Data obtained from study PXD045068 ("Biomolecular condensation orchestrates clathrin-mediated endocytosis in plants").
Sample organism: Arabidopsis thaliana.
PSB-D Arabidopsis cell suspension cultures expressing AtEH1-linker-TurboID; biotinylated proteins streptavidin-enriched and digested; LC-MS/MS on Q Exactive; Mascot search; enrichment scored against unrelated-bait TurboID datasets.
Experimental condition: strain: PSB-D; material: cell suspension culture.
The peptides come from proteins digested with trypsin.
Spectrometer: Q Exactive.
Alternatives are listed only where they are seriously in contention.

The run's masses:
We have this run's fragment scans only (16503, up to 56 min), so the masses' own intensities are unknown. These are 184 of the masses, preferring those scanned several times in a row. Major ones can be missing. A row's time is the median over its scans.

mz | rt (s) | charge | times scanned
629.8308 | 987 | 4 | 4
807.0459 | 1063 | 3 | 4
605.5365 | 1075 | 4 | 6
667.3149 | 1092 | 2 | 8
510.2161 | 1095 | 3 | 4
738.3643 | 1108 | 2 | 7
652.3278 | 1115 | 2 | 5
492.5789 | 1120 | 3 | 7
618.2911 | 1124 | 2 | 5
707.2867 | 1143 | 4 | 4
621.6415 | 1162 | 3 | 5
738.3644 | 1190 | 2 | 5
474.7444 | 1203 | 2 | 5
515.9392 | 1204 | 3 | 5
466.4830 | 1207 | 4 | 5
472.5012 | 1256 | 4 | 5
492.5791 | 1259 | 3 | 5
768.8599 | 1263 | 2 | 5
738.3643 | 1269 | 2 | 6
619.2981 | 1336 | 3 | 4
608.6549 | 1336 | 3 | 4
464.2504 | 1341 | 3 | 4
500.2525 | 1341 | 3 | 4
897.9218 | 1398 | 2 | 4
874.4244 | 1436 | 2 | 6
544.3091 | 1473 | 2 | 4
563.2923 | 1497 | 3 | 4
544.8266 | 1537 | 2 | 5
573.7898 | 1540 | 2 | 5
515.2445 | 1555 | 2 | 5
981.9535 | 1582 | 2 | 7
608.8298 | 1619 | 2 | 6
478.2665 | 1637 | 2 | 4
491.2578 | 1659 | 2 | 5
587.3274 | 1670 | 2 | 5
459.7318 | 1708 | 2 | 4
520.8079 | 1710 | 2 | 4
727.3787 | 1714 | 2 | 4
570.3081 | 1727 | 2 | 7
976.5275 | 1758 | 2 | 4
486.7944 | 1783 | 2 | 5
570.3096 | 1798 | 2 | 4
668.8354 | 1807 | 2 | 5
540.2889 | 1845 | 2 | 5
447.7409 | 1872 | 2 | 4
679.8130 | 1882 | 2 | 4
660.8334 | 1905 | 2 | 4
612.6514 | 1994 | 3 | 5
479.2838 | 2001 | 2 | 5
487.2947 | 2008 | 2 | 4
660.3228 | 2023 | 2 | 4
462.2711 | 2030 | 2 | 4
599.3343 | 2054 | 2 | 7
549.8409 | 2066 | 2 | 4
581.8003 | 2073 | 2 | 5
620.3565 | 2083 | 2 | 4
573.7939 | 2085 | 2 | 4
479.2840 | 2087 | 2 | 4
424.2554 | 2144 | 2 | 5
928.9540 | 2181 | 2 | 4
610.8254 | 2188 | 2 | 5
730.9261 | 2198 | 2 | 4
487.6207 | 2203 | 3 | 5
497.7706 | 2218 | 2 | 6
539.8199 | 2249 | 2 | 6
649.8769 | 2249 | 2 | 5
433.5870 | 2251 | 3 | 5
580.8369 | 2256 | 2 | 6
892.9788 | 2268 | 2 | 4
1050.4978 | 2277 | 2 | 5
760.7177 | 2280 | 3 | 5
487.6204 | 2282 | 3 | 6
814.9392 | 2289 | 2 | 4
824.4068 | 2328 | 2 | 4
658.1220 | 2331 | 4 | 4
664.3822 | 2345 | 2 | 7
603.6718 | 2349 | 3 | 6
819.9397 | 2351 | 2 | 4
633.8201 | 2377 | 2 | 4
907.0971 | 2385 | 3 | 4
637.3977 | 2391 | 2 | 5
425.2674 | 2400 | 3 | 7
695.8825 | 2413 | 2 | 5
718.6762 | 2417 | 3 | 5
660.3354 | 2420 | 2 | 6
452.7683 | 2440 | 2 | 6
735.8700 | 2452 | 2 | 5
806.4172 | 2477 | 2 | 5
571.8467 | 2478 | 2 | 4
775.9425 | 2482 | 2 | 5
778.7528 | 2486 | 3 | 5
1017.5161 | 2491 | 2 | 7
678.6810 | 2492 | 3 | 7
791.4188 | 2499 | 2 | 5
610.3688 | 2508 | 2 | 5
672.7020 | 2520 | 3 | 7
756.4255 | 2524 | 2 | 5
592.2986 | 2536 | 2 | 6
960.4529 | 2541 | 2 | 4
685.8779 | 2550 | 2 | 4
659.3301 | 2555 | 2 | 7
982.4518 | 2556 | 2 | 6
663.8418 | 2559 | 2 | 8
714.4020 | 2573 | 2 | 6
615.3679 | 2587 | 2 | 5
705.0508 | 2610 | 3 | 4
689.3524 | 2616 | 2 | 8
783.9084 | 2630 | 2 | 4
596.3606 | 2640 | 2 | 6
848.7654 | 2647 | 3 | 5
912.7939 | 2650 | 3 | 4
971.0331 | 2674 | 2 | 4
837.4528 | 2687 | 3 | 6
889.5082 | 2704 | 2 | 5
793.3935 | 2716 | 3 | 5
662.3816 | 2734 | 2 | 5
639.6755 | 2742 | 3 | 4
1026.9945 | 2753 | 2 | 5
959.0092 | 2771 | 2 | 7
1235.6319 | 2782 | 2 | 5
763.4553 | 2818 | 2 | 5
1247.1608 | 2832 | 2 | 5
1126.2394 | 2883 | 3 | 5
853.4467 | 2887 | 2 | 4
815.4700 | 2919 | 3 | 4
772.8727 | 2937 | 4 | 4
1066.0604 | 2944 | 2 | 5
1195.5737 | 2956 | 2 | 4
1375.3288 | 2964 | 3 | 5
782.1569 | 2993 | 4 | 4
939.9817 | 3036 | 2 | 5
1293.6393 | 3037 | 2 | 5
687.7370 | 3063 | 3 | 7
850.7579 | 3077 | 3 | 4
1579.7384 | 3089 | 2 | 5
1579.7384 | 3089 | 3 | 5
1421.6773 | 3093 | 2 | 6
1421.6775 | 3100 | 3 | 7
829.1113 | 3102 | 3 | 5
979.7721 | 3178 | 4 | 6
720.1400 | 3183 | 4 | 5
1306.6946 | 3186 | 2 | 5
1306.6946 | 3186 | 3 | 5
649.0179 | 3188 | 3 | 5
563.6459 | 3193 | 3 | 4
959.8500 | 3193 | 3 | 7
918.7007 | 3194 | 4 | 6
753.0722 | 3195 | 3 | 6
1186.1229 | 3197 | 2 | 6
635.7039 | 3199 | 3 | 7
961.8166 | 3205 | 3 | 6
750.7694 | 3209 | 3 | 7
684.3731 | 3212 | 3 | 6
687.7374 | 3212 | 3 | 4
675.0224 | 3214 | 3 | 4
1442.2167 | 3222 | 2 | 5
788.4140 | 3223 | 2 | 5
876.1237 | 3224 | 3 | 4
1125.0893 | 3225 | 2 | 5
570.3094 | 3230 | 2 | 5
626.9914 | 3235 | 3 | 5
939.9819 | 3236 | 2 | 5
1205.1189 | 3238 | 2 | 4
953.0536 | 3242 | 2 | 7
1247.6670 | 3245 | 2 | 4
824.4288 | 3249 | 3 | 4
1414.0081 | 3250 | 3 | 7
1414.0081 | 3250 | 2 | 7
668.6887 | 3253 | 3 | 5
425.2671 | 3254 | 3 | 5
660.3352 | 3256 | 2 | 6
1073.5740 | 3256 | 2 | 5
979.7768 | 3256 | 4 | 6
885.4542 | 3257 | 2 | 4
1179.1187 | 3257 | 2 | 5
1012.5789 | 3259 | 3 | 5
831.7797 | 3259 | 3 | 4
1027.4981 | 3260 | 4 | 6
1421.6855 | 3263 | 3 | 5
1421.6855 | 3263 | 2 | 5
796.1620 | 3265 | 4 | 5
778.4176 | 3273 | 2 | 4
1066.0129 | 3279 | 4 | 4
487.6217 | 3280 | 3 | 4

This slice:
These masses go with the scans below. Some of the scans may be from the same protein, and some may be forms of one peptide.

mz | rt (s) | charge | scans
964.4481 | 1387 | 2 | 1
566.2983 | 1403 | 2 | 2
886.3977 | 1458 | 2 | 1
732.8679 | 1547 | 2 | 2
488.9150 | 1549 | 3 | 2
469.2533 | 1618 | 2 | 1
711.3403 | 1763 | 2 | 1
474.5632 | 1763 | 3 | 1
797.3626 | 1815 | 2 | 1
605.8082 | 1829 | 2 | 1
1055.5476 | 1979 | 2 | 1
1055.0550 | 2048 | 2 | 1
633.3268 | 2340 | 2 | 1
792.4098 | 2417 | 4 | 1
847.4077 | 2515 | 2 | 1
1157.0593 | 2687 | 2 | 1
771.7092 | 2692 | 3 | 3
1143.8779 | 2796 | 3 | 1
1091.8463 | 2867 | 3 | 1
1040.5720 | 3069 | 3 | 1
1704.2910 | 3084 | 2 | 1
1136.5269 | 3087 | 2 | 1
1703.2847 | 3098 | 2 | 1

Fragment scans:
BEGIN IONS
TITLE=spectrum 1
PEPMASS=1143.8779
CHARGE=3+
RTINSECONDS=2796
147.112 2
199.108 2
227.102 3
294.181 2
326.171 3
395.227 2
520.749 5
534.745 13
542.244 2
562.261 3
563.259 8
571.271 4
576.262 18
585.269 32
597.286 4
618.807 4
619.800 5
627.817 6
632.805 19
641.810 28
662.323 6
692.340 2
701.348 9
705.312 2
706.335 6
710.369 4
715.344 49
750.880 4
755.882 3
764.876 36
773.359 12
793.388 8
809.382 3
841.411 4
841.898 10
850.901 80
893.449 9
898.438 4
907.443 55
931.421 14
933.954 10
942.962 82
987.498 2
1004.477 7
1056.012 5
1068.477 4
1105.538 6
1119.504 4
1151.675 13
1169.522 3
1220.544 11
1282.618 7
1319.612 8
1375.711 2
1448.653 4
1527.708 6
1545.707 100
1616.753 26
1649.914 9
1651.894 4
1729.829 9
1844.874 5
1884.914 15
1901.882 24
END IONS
Top candidate: RFQTEGPDHTIFVGDLAPEVTDYMLSDTFK (0.99)
Fragment matches: 147.112 [y1 +K], 294.181 [y2 +F], 395.227 [y3 +T], 597.286 [y5 +SD], 710.369 [y6 +L], 841.411 [y7 +M], 1004.477 [y8 +Y], 1119.504 [y9 +D], 1220.544 [y10 +T], 1319.612 [y11 +V], 1448.653 [y12 +E], 1545.707 [y13 +P], 773.359 [y13^2], 1616.753 [y14 +A], 1729.829 [y15 +L], 1901.882 [y17 +GD], 662.323 [b5], 931.421 [b8 +GPD], 1068.477 [b9 +H], 534.745 [b9^2], 1169.522 [b10 +T], 585.269 [b10^2], 1282.618 [b11 +I], 641.810 [b11^2], 715.344 [b12^2 +F], 764.876 [b13^2 +V], 793.388 [b14^2 +G], 850.901 [b15^2 +D], 907.443 [b16^2 +L], 1884.914 [b17 +A], 942.962 [b17^2], 1056.012 [b19^2 +PE], 1105.538 [b20^2 +V], 1527.708 [y13-H2O], 576.262 [b10-H2O^2], 632.805 [b11-H2O^2], 706.335 [b12-H2O^2], 841.898 [b15-H2O^2], 898.438 [b16-H2O^2], 933.954 [b17-H2O^2], 199.108 [PE-CO internal], 227.102 [PE internal], 326.171 [PEV internal], 542.244 [PEVTD internal]

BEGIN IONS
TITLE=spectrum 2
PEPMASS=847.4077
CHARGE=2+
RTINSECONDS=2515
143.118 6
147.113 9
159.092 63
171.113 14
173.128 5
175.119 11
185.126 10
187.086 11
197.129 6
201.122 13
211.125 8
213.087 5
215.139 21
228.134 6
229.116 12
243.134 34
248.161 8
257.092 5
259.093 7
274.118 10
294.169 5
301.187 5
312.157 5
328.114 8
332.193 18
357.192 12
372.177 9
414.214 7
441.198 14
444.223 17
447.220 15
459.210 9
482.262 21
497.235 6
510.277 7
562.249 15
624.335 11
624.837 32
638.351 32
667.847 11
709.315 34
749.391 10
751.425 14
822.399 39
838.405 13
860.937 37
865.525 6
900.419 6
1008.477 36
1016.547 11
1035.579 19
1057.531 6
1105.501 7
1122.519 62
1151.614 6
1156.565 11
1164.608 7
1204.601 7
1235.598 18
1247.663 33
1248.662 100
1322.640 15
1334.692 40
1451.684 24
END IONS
Top candidate: IEESINWLFDDGGAK (0.99)
Fragment matches: 147.113 [y1 +K], 332.193 [y4 +GGA], 447.220 [y5 +D], 562.249 [y6 +D], 709.315 [y7 +F], 822.399 [y8 +L], 1008.477 [y9 +W], 1122.519 [y10 +N], 1235.598 [y11 +I], 1322.640 [y12 +S], 1451.684 [y13 +E], 243.134 [b2 +IE], 372.177 [b3 +E], 459.210 [b4 +S], 201.122 [y2-NH3], 1105.501 [y10-NH3], 441.198 [b4-H2O], 215.139 [a2], 838.405 [precursor-H2O^2], 228.134 [IN internal], 259.093 [EE internal], 414.214 [INW internal], 159.092 [Imm-W]

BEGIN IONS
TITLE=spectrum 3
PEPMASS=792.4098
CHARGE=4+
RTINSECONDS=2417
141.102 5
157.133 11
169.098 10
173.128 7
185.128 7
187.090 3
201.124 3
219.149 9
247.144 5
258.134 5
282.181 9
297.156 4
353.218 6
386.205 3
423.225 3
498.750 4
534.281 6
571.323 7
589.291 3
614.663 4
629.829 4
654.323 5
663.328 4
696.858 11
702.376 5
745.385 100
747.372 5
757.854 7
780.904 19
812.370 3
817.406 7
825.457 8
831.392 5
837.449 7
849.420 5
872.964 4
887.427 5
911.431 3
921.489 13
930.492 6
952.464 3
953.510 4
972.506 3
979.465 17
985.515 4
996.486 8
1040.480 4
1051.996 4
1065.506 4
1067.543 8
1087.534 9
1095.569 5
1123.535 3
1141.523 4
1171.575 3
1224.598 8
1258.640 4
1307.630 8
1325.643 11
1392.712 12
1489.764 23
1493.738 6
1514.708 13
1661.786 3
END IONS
Top candidate: LAGDQNLHFVETPALAPPEVHIDIADQQK (0.99)
Fragment matches: 589.291 [y5], 702.376 [y6 +I], 817.406 [y7 +D], 930.492 [y8 +I], 1067.543 [y9 +H], 534.281 [y9^2], 1392.712 [y12 +PEV], 696.858 [y12^2], 1489.764 [y13 +P], 745.385 [y13^2], 780.904 [y14^2 +A], 837.449 [y15^2 +L], 872.964 [y16^2 +A], 921.489 [y17^2 +P], 614.663 [y17^3], 185.128 [b2 +LA], 849.420 [b8], 996.486 [b9 +F], 498.750 [b9^2], 1224.598 [b11 +VE], 1325.643 [b12 +T], 663.328 [b12^2], 1493.738 [b14 +PA], 747.372 [b14^2], 386.205 [y3-NH3], 979.465 [b9-NH3], 1307.630 [b12-H2O], 654.323 [b12-H2O^2], 157.133 [a2], 141.102 [PA-CO internal], 169.098 [PA internal], 219.149 [FV-CO internal], 247.144 [FV internal], 282.181 [PAL internal], 353.218 [PALA internal], 423.225 [PPEV internal]

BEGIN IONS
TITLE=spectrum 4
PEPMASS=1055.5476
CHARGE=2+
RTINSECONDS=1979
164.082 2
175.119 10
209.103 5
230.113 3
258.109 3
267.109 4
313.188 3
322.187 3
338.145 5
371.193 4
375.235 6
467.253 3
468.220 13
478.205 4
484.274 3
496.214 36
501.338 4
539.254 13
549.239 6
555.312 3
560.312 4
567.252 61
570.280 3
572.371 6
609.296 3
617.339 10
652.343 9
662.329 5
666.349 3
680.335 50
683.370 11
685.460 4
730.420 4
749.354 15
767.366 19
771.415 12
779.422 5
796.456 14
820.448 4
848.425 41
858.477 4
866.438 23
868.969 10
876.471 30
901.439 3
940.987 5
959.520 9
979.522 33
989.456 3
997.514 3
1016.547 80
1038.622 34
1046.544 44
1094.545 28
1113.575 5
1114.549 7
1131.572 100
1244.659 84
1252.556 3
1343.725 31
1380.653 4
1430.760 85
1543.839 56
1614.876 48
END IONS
Top candidate: ASAEHALSVLN[+0.9840]GTQLGGQSIR (0.99)
Fragment matches: 175.119 [y1 +R], 375.235 [y3 +SI], 560.312 [y5 +GQ], 617.339 [y6 +G], 730.420 [y7 +L], 858.477 [y8 +Q], 959.520 [y9 +T], 1016.547 [y10 +G], 1131.572 [y11 +N[+0.9840]], 1244.659 [y12 +L], 1343.725 [y13 +V], 1430.760 [y14 +S], 1543.839 [y15 +L], 1614.876 [y16 +A], 876.471 [y17^2 +H], 940.987 [y18^2 +E], 230.113 [b3 +ASA], 496.214 [b5 +EH], 567.252 [b6 +A], 680.335 [b7 +L], 767.366 [b8 +S], 866.438 [b9 +V], 979.522 [b10 +L], 1094.545 [b11 +N[+0.9840]], 1114.549 [y11-NH3], 478.205 [b5-H2O], 549.239 [b6-H2O], 662.329 [b7-H2O], 749.354 [b8-H2O], 848.425 [b9-H2O], 468.220 [a5], 539.254 [a6], 652.343 [a7], 1046.544 [precursor-H2O^2], 209.103 [HA internal], 267.109 [EH internal], 322.187 [HAL internal], 338.145 [AEH internal]

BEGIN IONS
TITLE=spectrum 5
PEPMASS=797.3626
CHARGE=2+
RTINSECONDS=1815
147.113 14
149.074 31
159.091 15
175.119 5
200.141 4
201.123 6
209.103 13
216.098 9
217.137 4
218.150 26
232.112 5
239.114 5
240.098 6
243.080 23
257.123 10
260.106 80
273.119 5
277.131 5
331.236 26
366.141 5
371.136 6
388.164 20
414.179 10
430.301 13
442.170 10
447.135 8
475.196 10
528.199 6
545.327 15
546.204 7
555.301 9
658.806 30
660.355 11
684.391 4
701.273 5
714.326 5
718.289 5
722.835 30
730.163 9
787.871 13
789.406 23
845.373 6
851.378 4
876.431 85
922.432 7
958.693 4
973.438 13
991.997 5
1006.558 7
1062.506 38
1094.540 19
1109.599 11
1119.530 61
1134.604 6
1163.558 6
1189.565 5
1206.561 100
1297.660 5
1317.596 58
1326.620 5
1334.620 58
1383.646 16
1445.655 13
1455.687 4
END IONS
Top candidate: MQQSGWSEDDVLAK (0.99)
Fragment matches: 147.113 [y1 +K], 218.150 [y2 +A], 331.236 [y3 +L], 430.301 [y4 +V], 545.327 [y5 +D], 660.355 [y6 +D], 876.431 [y8 +SE], 1062.506 [y9 +W], 1119.530 [y10 +G], 1206.561 [y11 +S], 1334.620 [y12 +Q], 260.106 [b2 +MQ], 388.164 [b3 +Q], 475.196 [b4 +S], 200.141 [y2-H2O], 201.123 [y2-NH3], 1317.596 [y12-NH3], 658.806 [y12-H2O^2], 1445.655 [y13-NH3], 722.835 [y13-H2O^2], 243.080 [b2-NH3], 371.136 [b3-NH3], 701.273 [b6-NH3], 232.112 [a2], 216.098 [QS internal], 257.123 [QQ internal], 273.119 [QSG internal], 447.135 [SEDD internal], 159.091 [Imm-W]

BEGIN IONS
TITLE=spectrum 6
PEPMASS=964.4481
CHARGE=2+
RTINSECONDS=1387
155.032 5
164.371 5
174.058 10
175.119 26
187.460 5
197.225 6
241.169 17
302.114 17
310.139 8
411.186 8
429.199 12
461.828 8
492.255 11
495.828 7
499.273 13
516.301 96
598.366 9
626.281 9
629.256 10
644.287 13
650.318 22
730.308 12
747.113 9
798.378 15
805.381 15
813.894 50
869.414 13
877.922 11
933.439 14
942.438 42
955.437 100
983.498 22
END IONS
Top candidate: [+42.0106]-MQPTETSQPAPSDQGRR (0.90)
Fragment matches: 175.119 [y1 +R], 516.301 [y4 +QGR], 983.498 [y9], 492.255 [y9^2], 650.318 [y12^2 +TSQ], 813.894 [y15^2 +PTE], 877.922 [y16^2 +Q], 174.058 [b1 +[+42.0106]-M], 302.114 [b2 +Q], 629.256 [b5 +PTE], 730.308 [b6 +T], 499.273 [y4-NH3], 798.378 [y7-NH3], 869.414 [y8-NH3], 805.381 [y15-NH3^2], 955.437 [precursor-H2O^2], 429.199 [PTET internal], 644.287 [PTETSQ internal]

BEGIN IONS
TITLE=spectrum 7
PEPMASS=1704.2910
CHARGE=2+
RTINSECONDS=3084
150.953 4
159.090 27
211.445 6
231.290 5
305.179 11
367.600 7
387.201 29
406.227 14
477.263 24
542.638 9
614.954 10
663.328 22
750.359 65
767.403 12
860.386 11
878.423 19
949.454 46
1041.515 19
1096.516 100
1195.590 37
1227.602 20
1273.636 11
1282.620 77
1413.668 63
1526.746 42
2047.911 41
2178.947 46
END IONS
Top candidate: SLWIGDLQQWMDENYIMSVFAQSGEATSAK selected as M+2 (0.99)
Fragment matches: 305.179 [y3 +SAK], 406.227 [y4 +T], 477.263 [y5 +A], 663.328 [y7 +GE], 750.359 [y8 +S], 878.423 [y9 +Q], 949.454 [y10 +A], 1096.516 [y11 +F], 1195.590 [y12 +V], 1282.620 [y13 +S], 1413.668 [y14 +M], 1526.746 [y15 +I], 2047.911 [y19], 2178.947 [y20 +M], 387.201 [b3 +SLW], 1041.515 [b9], 1227.602 [b10 +W], 767.403 [b7-H2O], 159.090 [Imm-W]

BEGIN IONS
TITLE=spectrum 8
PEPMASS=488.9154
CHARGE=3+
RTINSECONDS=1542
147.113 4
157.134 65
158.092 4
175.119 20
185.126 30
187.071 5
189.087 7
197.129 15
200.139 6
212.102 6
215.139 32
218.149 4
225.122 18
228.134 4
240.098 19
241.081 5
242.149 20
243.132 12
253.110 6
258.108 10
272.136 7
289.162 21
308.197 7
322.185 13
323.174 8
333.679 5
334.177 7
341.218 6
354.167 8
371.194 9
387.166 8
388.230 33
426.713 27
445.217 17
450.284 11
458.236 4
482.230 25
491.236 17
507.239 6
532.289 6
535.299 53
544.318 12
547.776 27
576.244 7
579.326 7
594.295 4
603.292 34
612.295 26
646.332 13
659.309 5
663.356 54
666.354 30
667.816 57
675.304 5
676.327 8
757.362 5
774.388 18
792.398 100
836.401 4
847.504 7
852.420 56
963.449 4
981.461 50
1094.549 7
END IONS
Top candidate: LQELEGESEKFR (0.99)
Fragment matches: 175.119 [y1 +R], 322.185 [y2 +F], 450.284 [y3 +K], 579.326 [y4 +E], 666.354 [y5 +S], 333.679 [y5^2], 852.420 [y7 +GE], 426.713 [y7^2], 981.461 [y8 +E], 491.236 [y8^2], 1094.549 [y9 +L], 547.776 [y9^2], 612.295 [y10^2 +E], 676.327 [y11^2 +Q], 242.149 [b2 +LQ], 371.194 [b3 +E], 158.092 [y1-NH3], 963.449 [y8-H2O], 482.230 [y8-H2O^2], 603.292 [y10-H2O^2], 667.816 [y11-NH3^2], 225.122 [b2-NH3], 354.167 [b3-NH3], 187.071 [EG internal], 215.139 [EL-CO internal], 240.098 [QE-H2O internal], 243.132 [EL internal], 258.108 [QE internal]

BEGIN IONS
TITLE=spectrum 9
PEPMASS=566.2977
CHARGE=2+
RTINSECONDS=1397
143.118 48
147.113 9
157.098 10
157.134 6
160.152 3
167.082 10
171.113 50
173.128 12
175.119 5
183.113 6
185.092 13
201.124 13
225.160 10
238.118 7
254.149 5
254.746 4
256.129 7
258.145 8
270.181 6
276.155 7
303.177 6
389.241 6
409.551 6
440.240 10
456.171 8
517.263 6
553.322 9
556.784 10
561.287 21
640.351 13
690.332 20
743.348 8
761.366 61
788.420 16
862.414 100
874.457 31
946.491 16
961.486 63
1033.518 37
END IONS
Top candidate: AVVTAEGDIEK (0.99)
Fragment matches: 147.113 [y1 +K], 276.155 [y2 +E], 389.241 [y3 +I], 561.287 [y5 +GD], 690.332 [y6 +E], 761.366 [y7 +A], 862.414 [y8 +T], 961.486 [y9 +V], 171.113 [b2 +AV], 270.181 [b3 +V], 258.145 [y2-H2O], 143.118 [a2], 173.128 [VT-CO internal], 183.113 [VT-H2O internal], 201.124 [VT internal]

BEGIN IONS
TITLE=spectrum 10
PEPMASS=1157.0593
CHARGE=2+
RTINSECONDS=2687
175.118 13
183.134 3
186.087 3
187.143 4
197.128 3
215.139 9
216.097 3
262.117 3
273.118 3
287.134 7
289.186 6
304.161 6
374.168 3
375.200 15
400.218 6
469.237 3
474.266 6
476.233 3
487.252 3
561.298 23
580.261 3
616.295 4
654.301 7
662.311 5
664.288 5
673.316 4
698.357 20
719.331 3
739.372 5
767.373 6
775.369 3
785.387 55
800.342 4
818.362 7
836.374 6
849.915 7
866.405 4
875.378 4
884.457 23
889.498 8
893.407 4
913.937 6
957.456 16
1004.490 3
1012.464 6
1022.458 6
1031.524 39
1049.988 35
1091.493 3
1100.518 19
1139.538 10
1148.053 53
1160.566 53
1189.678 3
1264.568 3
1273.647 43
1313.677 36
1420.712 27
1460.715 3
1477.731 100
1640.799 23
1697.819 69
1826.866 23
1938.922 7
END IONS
Top candidate: LTGQSEGYGFIEFVSHSVAER (0.99)
Fragment matches: 175.118 [y1 +R], 304.161 [y2 +E], 375.200 [y3 +A], 474.266 [y4 +V], 561.298 [y5 +S], 698.357 [y6 +H], 785.387 [y7 +S], 884.457 [y8 +V], 1031.524 [y9 +F], 1160.566 [y10 +E], 1273.647 [y11 +I], 1420.712 [y12 +F], 1477.731 [y13 +G], 739.372 [y13^2], 1640.799 [y14 +Y], 1697.819 [y15 +G], 1826.866 [y16 +E], 913.937 [y16^2], 957.456 [y17^2 +S], 1049.988 [y19^2 +GQ], 1100.518 [y20^2 +T], 215.139 [b2 +LT], 400.218 [b4 +GQ], 487.252 [b5 +S], 616.295 [b6 +E], 673.316 [b7 +G], 836.374 [b8 +Y], 893.407 [b9 +G], 1938.922 [b18], 287.134 [y2-NH3], 767.373 [y7-H2O], 1460.715 [y13-NH3], 1012.464 [y18-H2O^2], 197.128 [b2-H2O], 469.237 [b5-H2O], 818.362 [b8-H2O], 875.378 [b9-H2O], 1022.458 [b10-H2O], 1264.568 [b12-H2O], 187.143 [a2], 1148.053 [precursor-H2O^2], 186.087 [GQ internal], 216.097 [QS internal], 273.118 [GQS internal], 374.168 [TGQS internal]

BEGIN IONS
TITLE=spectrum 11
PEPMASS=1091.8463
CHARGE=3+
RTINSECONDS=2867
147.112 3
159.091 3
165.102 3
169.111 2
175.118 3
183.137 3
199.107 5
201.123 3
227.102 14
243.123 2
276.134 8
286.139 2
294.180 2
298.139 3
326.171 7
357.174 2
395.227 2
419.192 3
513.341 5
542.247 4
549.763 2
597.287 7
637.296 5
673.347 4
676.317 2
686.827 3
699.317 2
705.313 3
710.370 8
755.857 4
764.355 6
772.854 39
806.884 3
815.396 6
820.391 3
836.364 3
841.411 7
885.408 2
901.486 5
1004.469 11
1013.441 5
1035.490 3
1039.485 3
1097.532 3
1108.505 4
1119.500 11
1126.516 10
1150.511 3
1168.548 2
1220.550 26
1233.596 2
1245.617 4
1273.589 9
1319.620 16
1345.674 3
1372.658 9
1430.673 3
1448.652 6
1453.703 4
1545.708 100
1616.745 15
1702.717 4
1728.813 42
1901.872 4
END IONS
Compared with scan 1, this peptide measures about 156.09 Da lighter. Recurring here: scan 1's y8, y9, y10, y11, y12, y13, y14 and y17. Moved by the same mass, divided by the ion's charge: that scan's b10 to 1013.441 (b9 here), b11 to 1126.516 (b10 here), b12^2 to 637.296 (b11^2 here), b13^2 to 686.827 (b12^2 here), b15^2 to 772.854 (b14^2 here).
Top candidate: FQTEGPDHTIFVGDLAPEVTDYMLSDTFK (0.99)
Fragment matches: 147.112 [y1 +K], 294.180 [y2 +F], 395.227 [y3 +T], 597.287 [y5 +SD], 710.370 [y6 +L], 841.411 [y7 +M], 1004.469 [y8 +Y], 1119.500 [y9 +D], 1220.550 [y10 +T], 1319.620 [y11 +V], 1448.652 [y12 +E], 1545.708 [y13 +P], 1616.745 [y14 +A], 1901.872 [y17 +GDL], 276.134 [b2 +FQ], 1013.441 [b9], 1126.516 [b10 +I], 1273.589 [b11 +F], 637.296 [b11^2], 1372.658 [b12 +V], 686.827 [b12^2], 772.854 [b14^2 +GD], 1728.813 [b16 +LA], 1108.505 [b10-H2O], 820.391 [b15-H2O^2], 199.107 [PE-CO internal], 201.123 [VT internal], 227.102 [PE internal], 286.139 [GDL internal], 298.139 [APE internal], 326.171 [PEV internal], 357.174 [GDLA internal], 419.192 [FVGD internal], 542.247 [PEVTD internal]

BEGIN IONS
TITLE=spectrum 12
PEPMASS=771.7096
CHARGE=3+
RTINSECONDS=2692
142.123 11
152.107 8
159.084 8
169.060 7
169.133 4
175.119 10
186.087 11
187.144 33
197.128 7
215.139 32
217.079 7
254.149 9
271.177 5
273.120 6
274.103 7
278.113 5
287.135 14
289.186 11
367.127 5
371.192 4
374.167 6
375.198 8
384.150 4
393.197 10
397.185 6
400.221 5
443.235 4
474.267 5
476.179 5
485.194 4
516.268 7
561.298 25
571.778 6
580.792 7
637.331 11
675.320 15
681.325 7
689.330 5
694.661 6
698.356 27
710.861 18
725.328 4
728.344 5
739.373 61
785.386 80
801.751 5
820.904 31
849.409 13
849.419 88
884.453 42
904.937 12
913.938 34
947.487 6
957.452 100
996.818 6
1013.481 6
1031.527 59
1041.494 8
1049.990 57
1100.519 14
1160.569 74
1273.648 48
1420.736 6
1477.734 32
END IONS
The same neutral mass as scan 10, in a different charge state and at about the same time. Recurring here: scan 10's y11, y12, y13, y13^2, y16^2, y17^2, y19^2 and y20^2.
Top candidate: LTGQSEGYGFIEFVSHSVAER (0.99)
Fragment matches: 175.119 [y1 +R], 375.198 [y3 +AE], 474.267 [y4 +V], 561.298 [y5 +S], 698.356 [y6 +H], 785.386 [y7 +S], 393.197 [y7^2], 884.453 [y8 +V], 1031.527 [y9 +F], 516.268 [y9^2], 1160.569 [y10 +E], 580.792 [y10^2], 1273.648 [y11 +I], 637.331 [y11^2], 1420.736 [y12 +F], 710.861 [y12^2], 1477.734 [y13 +G], 739.373 [y13^2], 820.904 [y14^2 +Y], 849.419 [y15^2 +G], 913.938 [y16^2 +E], 957.452 [y17^2 +S], 1049.990 [y19^2 +GQ], 1100.519 [y20^2 +T], 215.139 [b2 +LT], 400.221 [b4 +GQ], 287.135 [y2-NH3], 681.325 [y6-NH3], 571.778 [y10-H2O^2], 904.937 [y16-H2O^2], 1041.494 [y19-NH3^2], 197.128 [b2-H2O], 254.149 [b3-H2O], 187.144 [a2], 186.087 [GQ internal], 273.120 [GQS internal], 274.103 [SEG internal], 278.113 [GYG internal], 374.167 [TGQS internal]

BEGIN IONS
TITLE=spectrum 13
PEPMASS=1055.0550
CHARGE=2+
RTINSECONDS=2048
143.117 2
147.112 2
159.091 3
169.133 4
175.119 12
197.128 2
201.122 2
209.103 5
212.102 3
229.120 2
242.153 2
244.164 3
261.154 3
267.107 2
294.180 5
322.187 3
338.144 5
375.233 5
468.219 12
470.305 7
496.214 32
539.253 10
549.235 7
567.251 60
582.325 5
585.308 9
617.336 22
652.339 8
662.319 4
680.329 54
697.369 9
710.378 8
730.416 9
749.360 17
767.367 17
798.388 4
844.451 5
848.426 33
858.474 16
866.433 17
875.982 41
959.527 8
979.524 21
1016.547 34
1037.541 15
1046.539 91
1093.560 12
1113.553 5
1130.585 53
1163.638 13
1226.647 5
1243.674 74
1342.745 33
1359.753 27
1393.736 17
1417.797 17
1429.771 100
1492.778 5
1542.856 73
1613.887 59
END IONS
Relative to scan 4, the neutral mass is about 0.99 Da lighter. Recurring here: that scan's b10, y1, y3, y6, y7, y8, y9 and y10. Shifted by that mass: that scan's b11 to 1093.560, y11 to 1130.585, y12 to 1243.674, y13 to 1342.745, y14 to 1429.771.
Top candidate: ASAEHALSVLNGTQLGGQSIR (0.99)
Fragment matches: 175.119 [y1 +R], 375.233 [y3 +SI], 617.336 [y6 +GGQ], 730.416 [y7 +L], 858.474 [y8 +Q], 959.527 [y9 +T], 1016.547 [y10 +G], 1130.585 [y11 +N], 1243.674 [y12 +L], 1342.745 [y13 +V], 1429.771 [y14 +S], 1542.856 [y15 +L], 1613.887 [y16 +A], 875.982 [y17^2 +H], 496.214 [b5], 567.251 [b6 +A], 680.329 [b7 +L], 767.367 [b8 +S], 866.433 [b9 +V], 979.524 [b10 +L], 1093.560 [b11 +N], 1492.778 [b15], 1113.553 [y11-NH3], 1226.647 [y12-NH3], 212.102 [b3-H2O], 549.235 [b6-H2O], 662.319 [b7-H2O], 749.360 [b8-H2O], 848.426 [b9-H2O], 468.219 [a5], 539.253 [a6], 652.339 [a7], 1046.539 [precursor-NH3^2], 201.122 [LS internal], 209.103 [HA internal], 267.107 [EH internal], 322.187 [HAL internal], 338.144 [AEH internal]

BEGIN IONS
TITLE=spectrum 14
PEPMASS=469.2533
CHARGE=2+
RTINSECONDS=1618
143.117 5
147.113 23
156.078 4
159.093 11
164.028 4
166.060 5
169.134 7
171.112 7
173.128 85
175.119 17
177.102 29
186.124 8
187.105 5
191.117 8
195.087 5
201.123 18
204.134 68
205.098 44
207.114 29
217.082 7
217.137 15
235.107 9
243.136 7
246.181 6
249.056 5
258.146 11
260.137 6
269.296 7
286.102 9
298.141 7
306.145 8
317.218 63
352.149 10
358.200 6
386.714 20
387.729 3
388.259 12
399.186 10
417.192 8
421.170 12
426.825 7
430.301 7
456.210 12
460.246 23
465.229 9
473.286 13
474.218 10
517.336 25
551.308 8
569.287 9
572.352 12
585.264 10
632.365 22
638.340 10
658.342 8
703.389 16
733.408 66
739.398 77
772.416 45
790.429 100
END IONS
Top candidate: FGTDSIIGK (0.99)
Fragment matches: 147.113 [y1 +K], 204.134 [y2 +G], 317.218 [y3 +I], 430.301 [y4 +I], 517.336 [y5 +S], 632.365 [y6 +D], 733.408 [y7 +T], 790.429 [y8 +G], 205.098 [b2 +FG], 306.145 [b3 +T], 421.170 [b4 +D], 186.124 [y2-H2O], 187.105 [y2-NH3], 358.200 [y7-H2O^2], 772.416 [y8-H2O], 386.714 [y8-H2O^2], 177.102 [a2], 460.246 [precursor-H2O^2], 143.117 [IG-CO internal], 171.112 [IG internal], 173.128 [SI-CO internal], 201.123 [SI internal], 217.082 [TD internal]

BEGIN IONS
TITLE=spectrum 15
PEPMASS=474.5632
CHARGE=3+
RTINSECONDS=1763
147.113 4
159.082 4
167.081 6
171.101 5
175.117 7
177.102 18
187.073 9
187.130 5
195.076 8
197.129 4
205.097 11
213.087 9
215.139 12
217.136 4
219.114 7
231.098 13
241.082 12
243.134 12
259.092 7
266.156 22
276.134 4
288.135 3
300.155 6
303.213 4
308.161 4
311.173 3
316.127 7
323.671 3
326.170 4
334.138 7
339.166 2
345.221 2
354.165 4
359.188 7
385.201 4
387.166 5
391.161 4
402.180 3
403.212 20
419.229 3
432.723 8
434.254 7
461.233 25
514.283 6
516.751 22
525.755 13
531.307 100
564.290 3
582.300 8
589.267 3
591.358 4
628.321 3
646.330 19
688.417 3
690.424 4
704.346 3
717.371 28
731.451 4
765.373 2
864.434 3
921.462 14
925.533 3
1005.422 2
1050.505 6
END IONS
Top candidate: EELEGFADPMRK (0.99)
Fragment matches: 147.113 [y1 +K], 303.213 [y2 +R], 434.254 [y3 +M], 531.307 [y4 +P], 266.156 [y4^2], 646.330 [y5 +D], 323.671 [y5^2], 717.371 [y6 +A], 359.188 [y6^2], 864.434 [y7 +F], 432.723 [y7^2], 921.462 [y8 +G], 461.233 [y8^2], 1050.505 [y9 +E], 525.755 [y9^2], 582.300 [y10^2 +L], 259.092 [b2 +EE], 514.283 [y4-NH3], 628.321 [y5-H2O], 516.751 [y9-H2O^2], 241.082 [b2-H2O], 354.165 [b3-H2O], 231.098 [a2], 177.102 [GF-CO internal], 187.073 [EG internal], 205.097 [GF internal], 213.087 [DP internal], 215.139 [EL-CO internal], 219.114 [FA internal], 243.134 [EL internal], 276.134 [GFA internal], 300.155 [LEG internal], 316.127 [EGF-H2O internal], 334.138 [EGF internal], 385.201 [PMR internal], 391.161 [GFAD internal]

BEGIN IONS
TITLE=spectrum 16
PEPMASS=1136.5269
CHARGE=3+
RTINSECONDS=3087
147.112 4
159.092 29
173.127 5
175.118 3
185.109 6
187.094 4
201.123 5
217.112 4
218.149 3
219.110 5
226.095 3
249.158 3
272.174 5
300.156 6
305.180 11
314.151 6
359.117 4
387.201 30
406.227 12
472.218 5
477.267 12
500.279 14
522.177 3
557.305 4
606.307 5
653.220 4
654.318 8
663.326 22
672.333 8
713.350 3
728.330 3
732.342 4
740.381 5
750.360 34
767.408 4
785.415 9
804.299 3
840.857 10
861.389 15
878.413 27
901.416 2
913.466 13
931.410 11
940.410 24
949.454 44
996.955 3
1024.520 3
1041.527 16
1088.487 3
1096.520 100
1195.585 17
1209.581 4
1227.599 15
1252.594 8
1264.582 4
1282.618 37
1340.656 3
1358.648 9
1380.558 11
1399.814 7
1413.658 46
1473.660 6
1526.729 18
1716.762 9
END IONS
Top candidate: SLWIGDLQQWMDENYIMSVFAQSGEATSAK selected as M+2 (0.99)
Fragment matches: 147.112 [y1 +K], 218.149 [y2 +A], 305.180 [y3 +S], 406.227 [y4 +T], 477.267 [y5 +A], 606.307 [y6 +E], 663.326 [y7 +G], 750.360 [y8 +S], 878.413 [y9 +Q], 949.454 [y10 +A], 1096.520 [y11 +F], 1195.585 [y12 +V], 1282.618 [y13 +S], 1413.658 [y14 +M], 1526.729 [y15 +I], 201.123 [b2 +SL], 387.201 [b3 +W], 500.279 [b4 +I], 557.305 [b5 +G], 672.333 [b6 +D], 785.415 [b7 +L], 913.466 [b8 +Q], 1041.527 [b9 +Q], 1227.599 [b10 +W], 1358.648 [b11 +M], 1473.660 [b12 +D], 1716.762 [b14 +EN], 732.342 [y8-H2O], 861.389 [y9-NH3], 654.318 [b6-H2O], 767.408 [b7-H2O], 173.127 [a2], 219.110 [FA internal], 359.117 [DEN internal], 472.218 [WIGD internal], 522.177 [DENY internal], 159.092 [Imm-W]

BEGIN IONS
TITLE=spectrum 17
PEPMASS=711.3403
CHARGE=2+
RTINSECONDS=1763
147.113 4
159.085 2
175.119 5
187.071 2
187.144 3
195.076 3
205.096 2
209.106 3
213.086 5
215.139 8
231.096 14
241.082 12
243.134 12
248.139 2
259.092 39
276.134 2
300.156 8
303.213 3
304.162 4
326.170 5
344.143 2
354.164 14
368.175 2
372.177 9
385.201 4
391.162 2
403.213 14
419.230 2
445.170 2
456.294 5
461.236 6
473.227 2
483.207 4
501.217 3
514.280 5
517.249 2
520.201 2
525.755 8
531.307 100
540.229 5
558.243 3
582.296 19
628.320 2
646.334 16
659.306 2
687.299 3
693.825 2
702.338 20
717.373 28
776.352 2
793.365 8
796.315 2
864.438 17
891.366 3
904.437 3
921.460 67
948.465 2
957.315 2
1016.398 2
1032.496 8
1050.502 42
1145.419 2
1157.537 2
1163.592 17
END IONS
The same neutral mass as scan 15, in a different charge state and at about the same time. The peaks in common include scan 15's y5, y6, y7, y8, y8^2, y9, y9^2 and y10^2.
Top candidate: EELEGFADPMRK (0.99)
Fragment matches: 147.113 [y1 +K], 303.213 [y2 +R], 531.307 [y4 +PM], 646.334 [y5 +D], 717.373 [y6 +A], 864.438 [y7 +F], 921.460 [y8 +G], 461.236 [y8^2], 1050.502 [y9 +E], 525.755 [y9^2], 1163.592 [y10 +L], 582.296 [y10^2], 259.092 [b2 +EE], 372.177 [b3 +L], 501.217 [b4 +E], 558.243 [b5 +G], 776.352 [b7 +FA], 891.366 [b8 +D], 514.280 [y4-NH3], 628.320 [y5-H2O], 904.437 [y8-NH3], 1032.496 [y9-H2O], 241.082 [b2-H2O], 354.164 [b3-H2O], 483.207 [b4-H2O], 540.229 [b5-H2O], 687.299 [b6-H2O], 231.096 [a2], 473.227 [a4], 702.338 [precursor-H2O^2], 187.071 [EG internal], 205.096 [GF internal], 213.086 [DP internal], 215.139 [EL-CO internal], 243.134 [EL internal], 276.134 [GFA internal], 300.156 [LEG internal], 385.201 [PMR internal], 391.162 [GFAD internal]

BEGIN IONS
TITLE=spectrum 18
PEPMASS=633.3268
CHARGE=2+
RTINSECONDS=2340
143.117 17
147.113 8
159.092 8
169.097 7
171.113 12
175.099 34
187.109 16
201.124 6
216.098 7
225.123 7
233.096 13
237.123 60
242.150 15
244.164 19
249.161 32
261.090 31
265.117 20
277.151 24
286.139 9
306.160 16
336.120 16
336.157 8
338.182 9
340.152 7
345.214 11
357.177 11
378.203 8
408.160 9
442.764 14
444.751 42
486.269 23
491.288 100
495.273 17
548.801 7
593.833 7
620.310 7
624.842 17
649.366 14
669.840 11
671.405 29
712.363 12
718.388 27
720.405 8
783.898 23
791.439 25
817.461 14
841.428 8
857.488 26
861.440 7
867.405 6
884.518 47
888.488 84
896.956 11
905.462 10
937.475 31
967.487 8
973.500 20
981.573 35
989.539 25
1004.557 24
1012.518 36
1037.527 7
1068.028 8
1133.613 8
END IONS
Top candidate: MEFWGVAVTPK selected as M+1 (0.85)
Fragment matches: 147.113 [y1 +K], 244.164 [y2 +P], 345.214 [y3 +T], 671.405 [y7], 857.488 [y8 +W], 1004.557 [y9 +F], 1133.613 [y10 +E], 261.090 [b2 +ME], 408.160 [b3 +F], 249.161 [y5-H2O^2], 233.096 [a2], 159.092 [Imm-W]

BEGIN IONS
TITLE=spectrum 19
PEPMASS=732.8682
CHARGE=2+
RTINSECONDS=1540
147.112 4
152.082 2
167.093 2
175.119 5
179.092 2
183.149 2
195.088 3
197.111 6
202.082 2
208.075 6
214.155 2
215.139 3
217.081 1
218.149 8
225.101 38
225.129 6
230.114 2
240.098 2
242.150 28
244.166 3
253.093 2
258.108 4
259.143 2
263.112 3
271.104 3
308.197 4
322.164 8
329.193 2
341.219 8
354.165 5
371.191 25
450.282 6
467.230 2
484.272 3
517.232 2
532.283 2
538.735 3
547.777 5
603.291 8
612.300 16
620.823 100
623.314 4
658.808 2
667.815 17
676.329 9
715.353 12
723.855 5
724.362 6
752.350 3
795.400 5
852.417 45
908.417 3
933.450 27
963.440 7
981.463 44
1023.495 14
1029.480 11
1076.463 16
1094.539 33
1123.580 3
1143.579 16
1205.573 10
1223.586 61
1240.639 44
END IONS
The same neutral mass as scan 8, at another charge and at about the same time. Recurring here: that scan's y1, y3, y7, y8, y9, y9^2, y10^2 and y11^2.
Top candidate: LQELEGESEKFR (0.99)
Fragment matches: 175.119 [y1 +R], 450.282 [y3 +KF], 795.400 [y6 +ESE], 852.417 [y7 +G], 981.463 [y8 +E], 1094.539 [y9 +L], 547.777 [y9^2], 1223.586 [y10 +E], 612.300 [y10^2], 676.329 [y11^2 +Q], 242.150 [b2 +LQ], 371.191 [b3 +E], 484.272 [b4 +L], 963.440 [y8-H2O], 1205.573 [y10-H2O], 603.291 [y10-H2O^2], 667.815 [y11-NH3^2], 354.165 [b3-NH3], 214.155 [a2], 723.855 [precursor-H2O^2], 724.362 [precursor-NH3^2], 217.081 [ES internal], 230.114 [QE-CO internal], 240.098 [QE-H2O internal], 258.108 [QE internal]

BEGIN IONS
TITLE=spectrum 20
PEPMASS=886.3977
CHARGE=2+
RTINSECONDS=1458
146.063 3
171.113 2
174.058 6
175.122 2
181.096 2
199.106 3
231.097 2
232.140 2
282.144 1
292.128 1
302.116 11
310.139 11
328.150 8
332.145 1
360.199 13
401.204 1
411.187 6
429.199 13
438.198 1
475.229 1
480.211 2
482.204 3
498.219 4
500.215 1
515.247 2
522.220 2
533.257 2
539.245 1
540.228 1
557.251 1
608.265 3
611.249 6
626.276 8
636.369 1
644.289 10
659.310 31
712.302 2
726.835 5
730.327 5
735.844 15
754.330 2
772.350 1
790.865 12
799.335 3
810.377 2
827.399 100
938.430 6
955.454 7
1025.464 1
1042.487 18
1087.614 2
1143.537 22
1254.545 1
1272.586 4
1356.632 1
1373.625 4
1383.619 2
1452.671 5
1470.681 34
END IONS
Relative to scan 6, this peptide measures about 156.10 Da lighter. Recurring here: scan 6's b1, b2 and y1. Shifted by that mass, divided by the ion's charge: that scan's y4 to 360.199 (y3 here), y9 to 827.399 (y8 here), y15^2 to 735.844 (y14^2 here).
Top candidate: [+42.0106]-MQPTETSQPAPSDQGR (0.99)
Fragment matches: 175.122 [y1 +R], 232.140 [y2 +G], 360.199 [y3 +Q], 475.229 [y4 +D], 659.310 [y6 +PS], 827.399 [y8 +PA], 955.454 [y9 +Q], 1042.487 [y10 +S], 1143.537 [y11 +T], 1272.586 [y12 +E], 1373.625 [y13 +T], 1470.681 [y14 +P], 735.844 [y14^2], 174.058 [b1 +[+42.0106]-M], 302.116 [b2 +Q], 500.215 [b4 +PT], 810.377 [y8-NH3], 938.430 [y9-NH3], 1025.464 [y10-NH3], 1452.671 [y14-H2O], 726.835 [y14-H2O^2], 790.865 [y15-H2O^2], 482.204 [b4-H2O], 611.249 [b5-H2O], 712.302 [b6-H2O], 799.335 [b7-H2O], 146.063 [a1], 171.113 [PT-CO internal], 181.096 [PT-H2O internal], 199.106 [PT internal], 231.097 [TE internal], 310.139 [PTE-H2O internal], 328.150 [PTE internal], 332.145 [TET internal], 429.199 [PTET internal], 644.289 [PTETSQ internal]

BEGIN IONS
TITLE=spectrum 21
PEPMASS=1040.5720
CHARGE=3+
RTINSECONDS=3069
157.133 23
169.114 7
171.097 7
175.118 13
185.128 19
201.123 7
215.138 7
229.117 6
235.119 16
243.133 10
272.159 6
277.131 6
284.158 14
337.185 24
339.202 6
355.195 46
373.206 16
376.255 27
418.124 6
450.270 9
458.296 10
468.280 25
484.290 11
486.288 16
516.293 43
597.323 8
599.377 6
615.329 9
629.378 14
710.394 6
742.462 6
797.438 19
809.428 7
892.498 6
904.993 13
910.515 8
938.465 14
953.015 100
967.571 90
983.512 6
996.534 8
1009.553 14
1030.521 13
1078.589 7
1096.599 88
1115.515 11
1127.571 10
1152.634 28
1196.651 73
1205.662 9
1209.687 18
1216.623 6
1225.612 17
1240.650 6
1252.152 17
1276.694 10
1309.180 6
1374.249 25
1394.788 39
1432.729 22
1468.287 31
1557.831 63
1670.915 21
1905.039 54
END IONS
Top candidate: AISTILESISSLPHLYGQIEPQLLPIMR (0.99)
Fragment matches: 175.118 [y1 +R], 516.293 [y4 +PIM], 629.378 [y5 +L], 742.462 [y6 +L], 967.571 [y8 +PQ], 484.290 [y8^2], 1096.599 [y9 +E], 1209.687 [y10 +I], 1394.788 [y12 +GQ], 1557.831 [y13 +Y], 1670.915 [y14 +L], 1905.039 [y16 +PH], 953.015 [y16^2], 1009.553 [y17^2 +L], 1196.651 [y21^2], 1374.249 [y24^2 +ILE], 1468.287 [y26^2 +ST], 185.128 [b2 +AI], 272.159 [b3 +S], 373.206 [b4 +T], 486.288 [b5 +I], 599.377 [b6 +L], 1078.589 [y9-H2O], 1252.152 [y22-H2O^2], 1309.180 [y23-NH3^2], 355.195 [b4-H2O], 468.280 [b5-H2O], 710.394 [b7-H2O], 797.438 [b8-H2O], 910.515 [b9-H2O], 157.133 [a2], 458.296 [a5], 201.123 [IS internal], 215.138 [TI internal], 235.119 [PH internal], 243.133 [LE internal], 339.202 [PQL internal]

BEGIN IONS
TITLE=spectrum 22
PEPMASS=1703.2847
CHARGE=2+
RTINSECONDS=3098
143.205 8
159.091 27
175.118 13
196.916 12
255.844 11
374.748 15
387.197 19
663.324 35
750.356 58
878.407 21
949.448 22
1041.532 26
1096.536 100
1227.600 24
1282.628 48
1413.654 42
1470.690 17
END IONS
Top candidate: SLWIGDLQQWMDENYIMSVFAQSGEATSAK (0.90)
Fragment matches: 663.324 [y7], 750.356 [y8 +S], 878.407 [y9 +Q], 949.448 [y10 +A], 1096.536 [y11 +F], 1282.628 [y13 +SV], 1413.654 [y14 +M], 387.197 [b3 +SLW], 1041.532 [b9], 1227.600 [b10 +W], 159.091 [Imm-W]

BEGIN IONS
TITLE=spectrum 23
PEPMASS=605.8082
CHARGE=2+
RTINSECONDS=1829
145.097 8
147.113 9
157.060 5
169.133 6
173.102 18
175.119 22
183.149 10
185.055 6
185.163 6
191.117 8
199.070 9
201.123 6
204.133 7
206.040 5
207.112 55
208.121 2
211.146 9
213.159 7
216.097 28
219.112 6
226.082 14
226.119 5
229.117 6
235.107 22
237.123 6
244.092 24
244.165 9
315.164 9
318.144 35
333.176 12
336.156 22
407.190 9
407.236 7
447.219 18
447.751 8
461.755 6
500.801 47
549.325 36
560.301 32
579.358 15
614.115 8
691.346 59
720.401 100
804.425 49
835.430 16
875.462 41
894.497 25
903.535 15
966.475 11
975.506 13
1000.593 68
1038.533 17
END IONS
Top candidate: ATYALMLNEGK (0.99)
Fragment matches: 147.113 [y1 +K], 204.133 [y2 +G], 333.176 [y3 +E], 447.219 [y4 +N], 560.301 [y5 +L], 691.346 [y6 +M], 804.425 [y7 +L], 875.462 [y8 +A], 1038.533 [y9 +Y], 336.156 [b3 +ATY], 407.190 [b4 +A], 315.164 [y3-H2O], 318.144 [b3-H2O], 145.097 [a2]

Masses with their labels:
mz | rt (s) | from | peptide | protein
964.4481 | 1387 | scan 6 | [+42.0106]-MQPTETSQPAPSDQGRR | Uncharacterized protein (A0A178UAK5)
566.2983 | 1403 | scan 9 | AVVTAEGDIEK | hypothetical protein (A0A178U7T2)
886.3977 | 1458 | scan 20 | [+42.0106]-MQPTETSQPAPSDQGR | Uncharacterized protein (A0A178UAK5)
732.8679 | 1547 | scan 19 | LQELEGESEKFR | Uncharacterized protein (A0A178UAK5)
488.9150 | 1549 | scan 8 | LQELEGESEKFR | Uncharacterized protein (A0A178UAK5)
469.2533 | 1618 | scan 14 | FGTDSIIGK | hypothetical protein (A0A7G2EVC9)
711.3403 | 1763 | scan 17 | EELEGFADPMRK | Uncharacterized protein (A0A178UAK5)
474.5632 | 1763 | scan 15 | EELEGFADPMRK | Uncharacterized protein (A0A178UAK5)
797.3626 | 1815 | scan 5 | MQQSGWSEDDVLAK | hypothetical protein (A0A7G2EVC9)
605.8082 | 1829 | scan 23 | ATYALMLNEGK | hypothetical protein (A0A178U7T2)
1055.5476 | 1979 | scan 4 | ASAEHALSVLN[+0.9840]GTQLGGQSIR | RBP45A
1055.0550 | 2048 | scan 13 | ASAEHALSVLNGTQLGGQSIR | RBP45A
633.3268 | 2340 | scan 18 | MEFWGVAVTPK selected as M+1 | HDT2
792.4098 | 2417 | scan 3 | LAGDQNLHFVETPALAPPEVHIDIADQQK | hypothetical protein (A0A7G2FBV7)
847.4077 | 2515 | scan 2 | IEESINWLFDDGGAK | hypothetical protein (A0A178U7T2)
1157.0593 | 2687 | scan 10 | LTGQSEGYGFIEFVSHSVAER | RBP45A
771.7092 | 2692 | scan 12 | LTGQSEGYGFIEFVSHSVAER | RBP45A
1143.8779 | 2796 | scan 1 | RFQTEGPDHTIFVGDLAPEVTDYMLSDTFK | RBP45A
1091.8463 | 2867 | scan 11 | FQTEGPDHTIFVGDLAPEVTDYMLSDTFK | RBP45A
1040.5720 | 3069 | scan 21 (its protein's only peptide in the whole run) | AISTILESISSLPHLYGQIEPQLLPIMR | At3g59020 (rests on one peptide)
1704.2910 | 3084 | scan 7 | SLWIGDLQQWMDENYIMSVFAQSGEATSAK selected as M+2 | RBP45A
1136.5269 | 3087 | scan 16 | SLWIGDLQQWMDENYIMSVFAQSGEATSAK selected as M+2 | RBP45A
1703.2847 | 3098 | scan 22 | SLWIGDLQQWMDENYIMSVFAQSGEATSAK | RBP45A

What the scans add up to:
- Scans 1, 4, 7, 10, 11, 12, 13, 16 and 22: 5 peptides of Polyadenylate-binding protein RBP45A (RBP45A, Q9FPJ8). These scans cover residues 61-90, 96-116, 146-175 and 306-326 of its 387 residues.
- Scans 2, 9 and 23: 3 peptides of hypothetical protein (At5g12120, A0A178U7T2). These scans cover residues 171-196 and 237-247 of its 619 residues.
- Scans 5 and 14: 2 peptides of hypothetical protein (AT9943_LOCUS12798, A0A7G2EVC9). These scans cover residues 44-52 and 106-119 of its 224 residues.
- Scans 6, 8, 15, 17, 19 and 20: 4 peptides of Uncharacterized protein (At5g03660, A0A178UAK5). These scans cover residues 1-17, 84-95 and 146-157 of its 173 residues.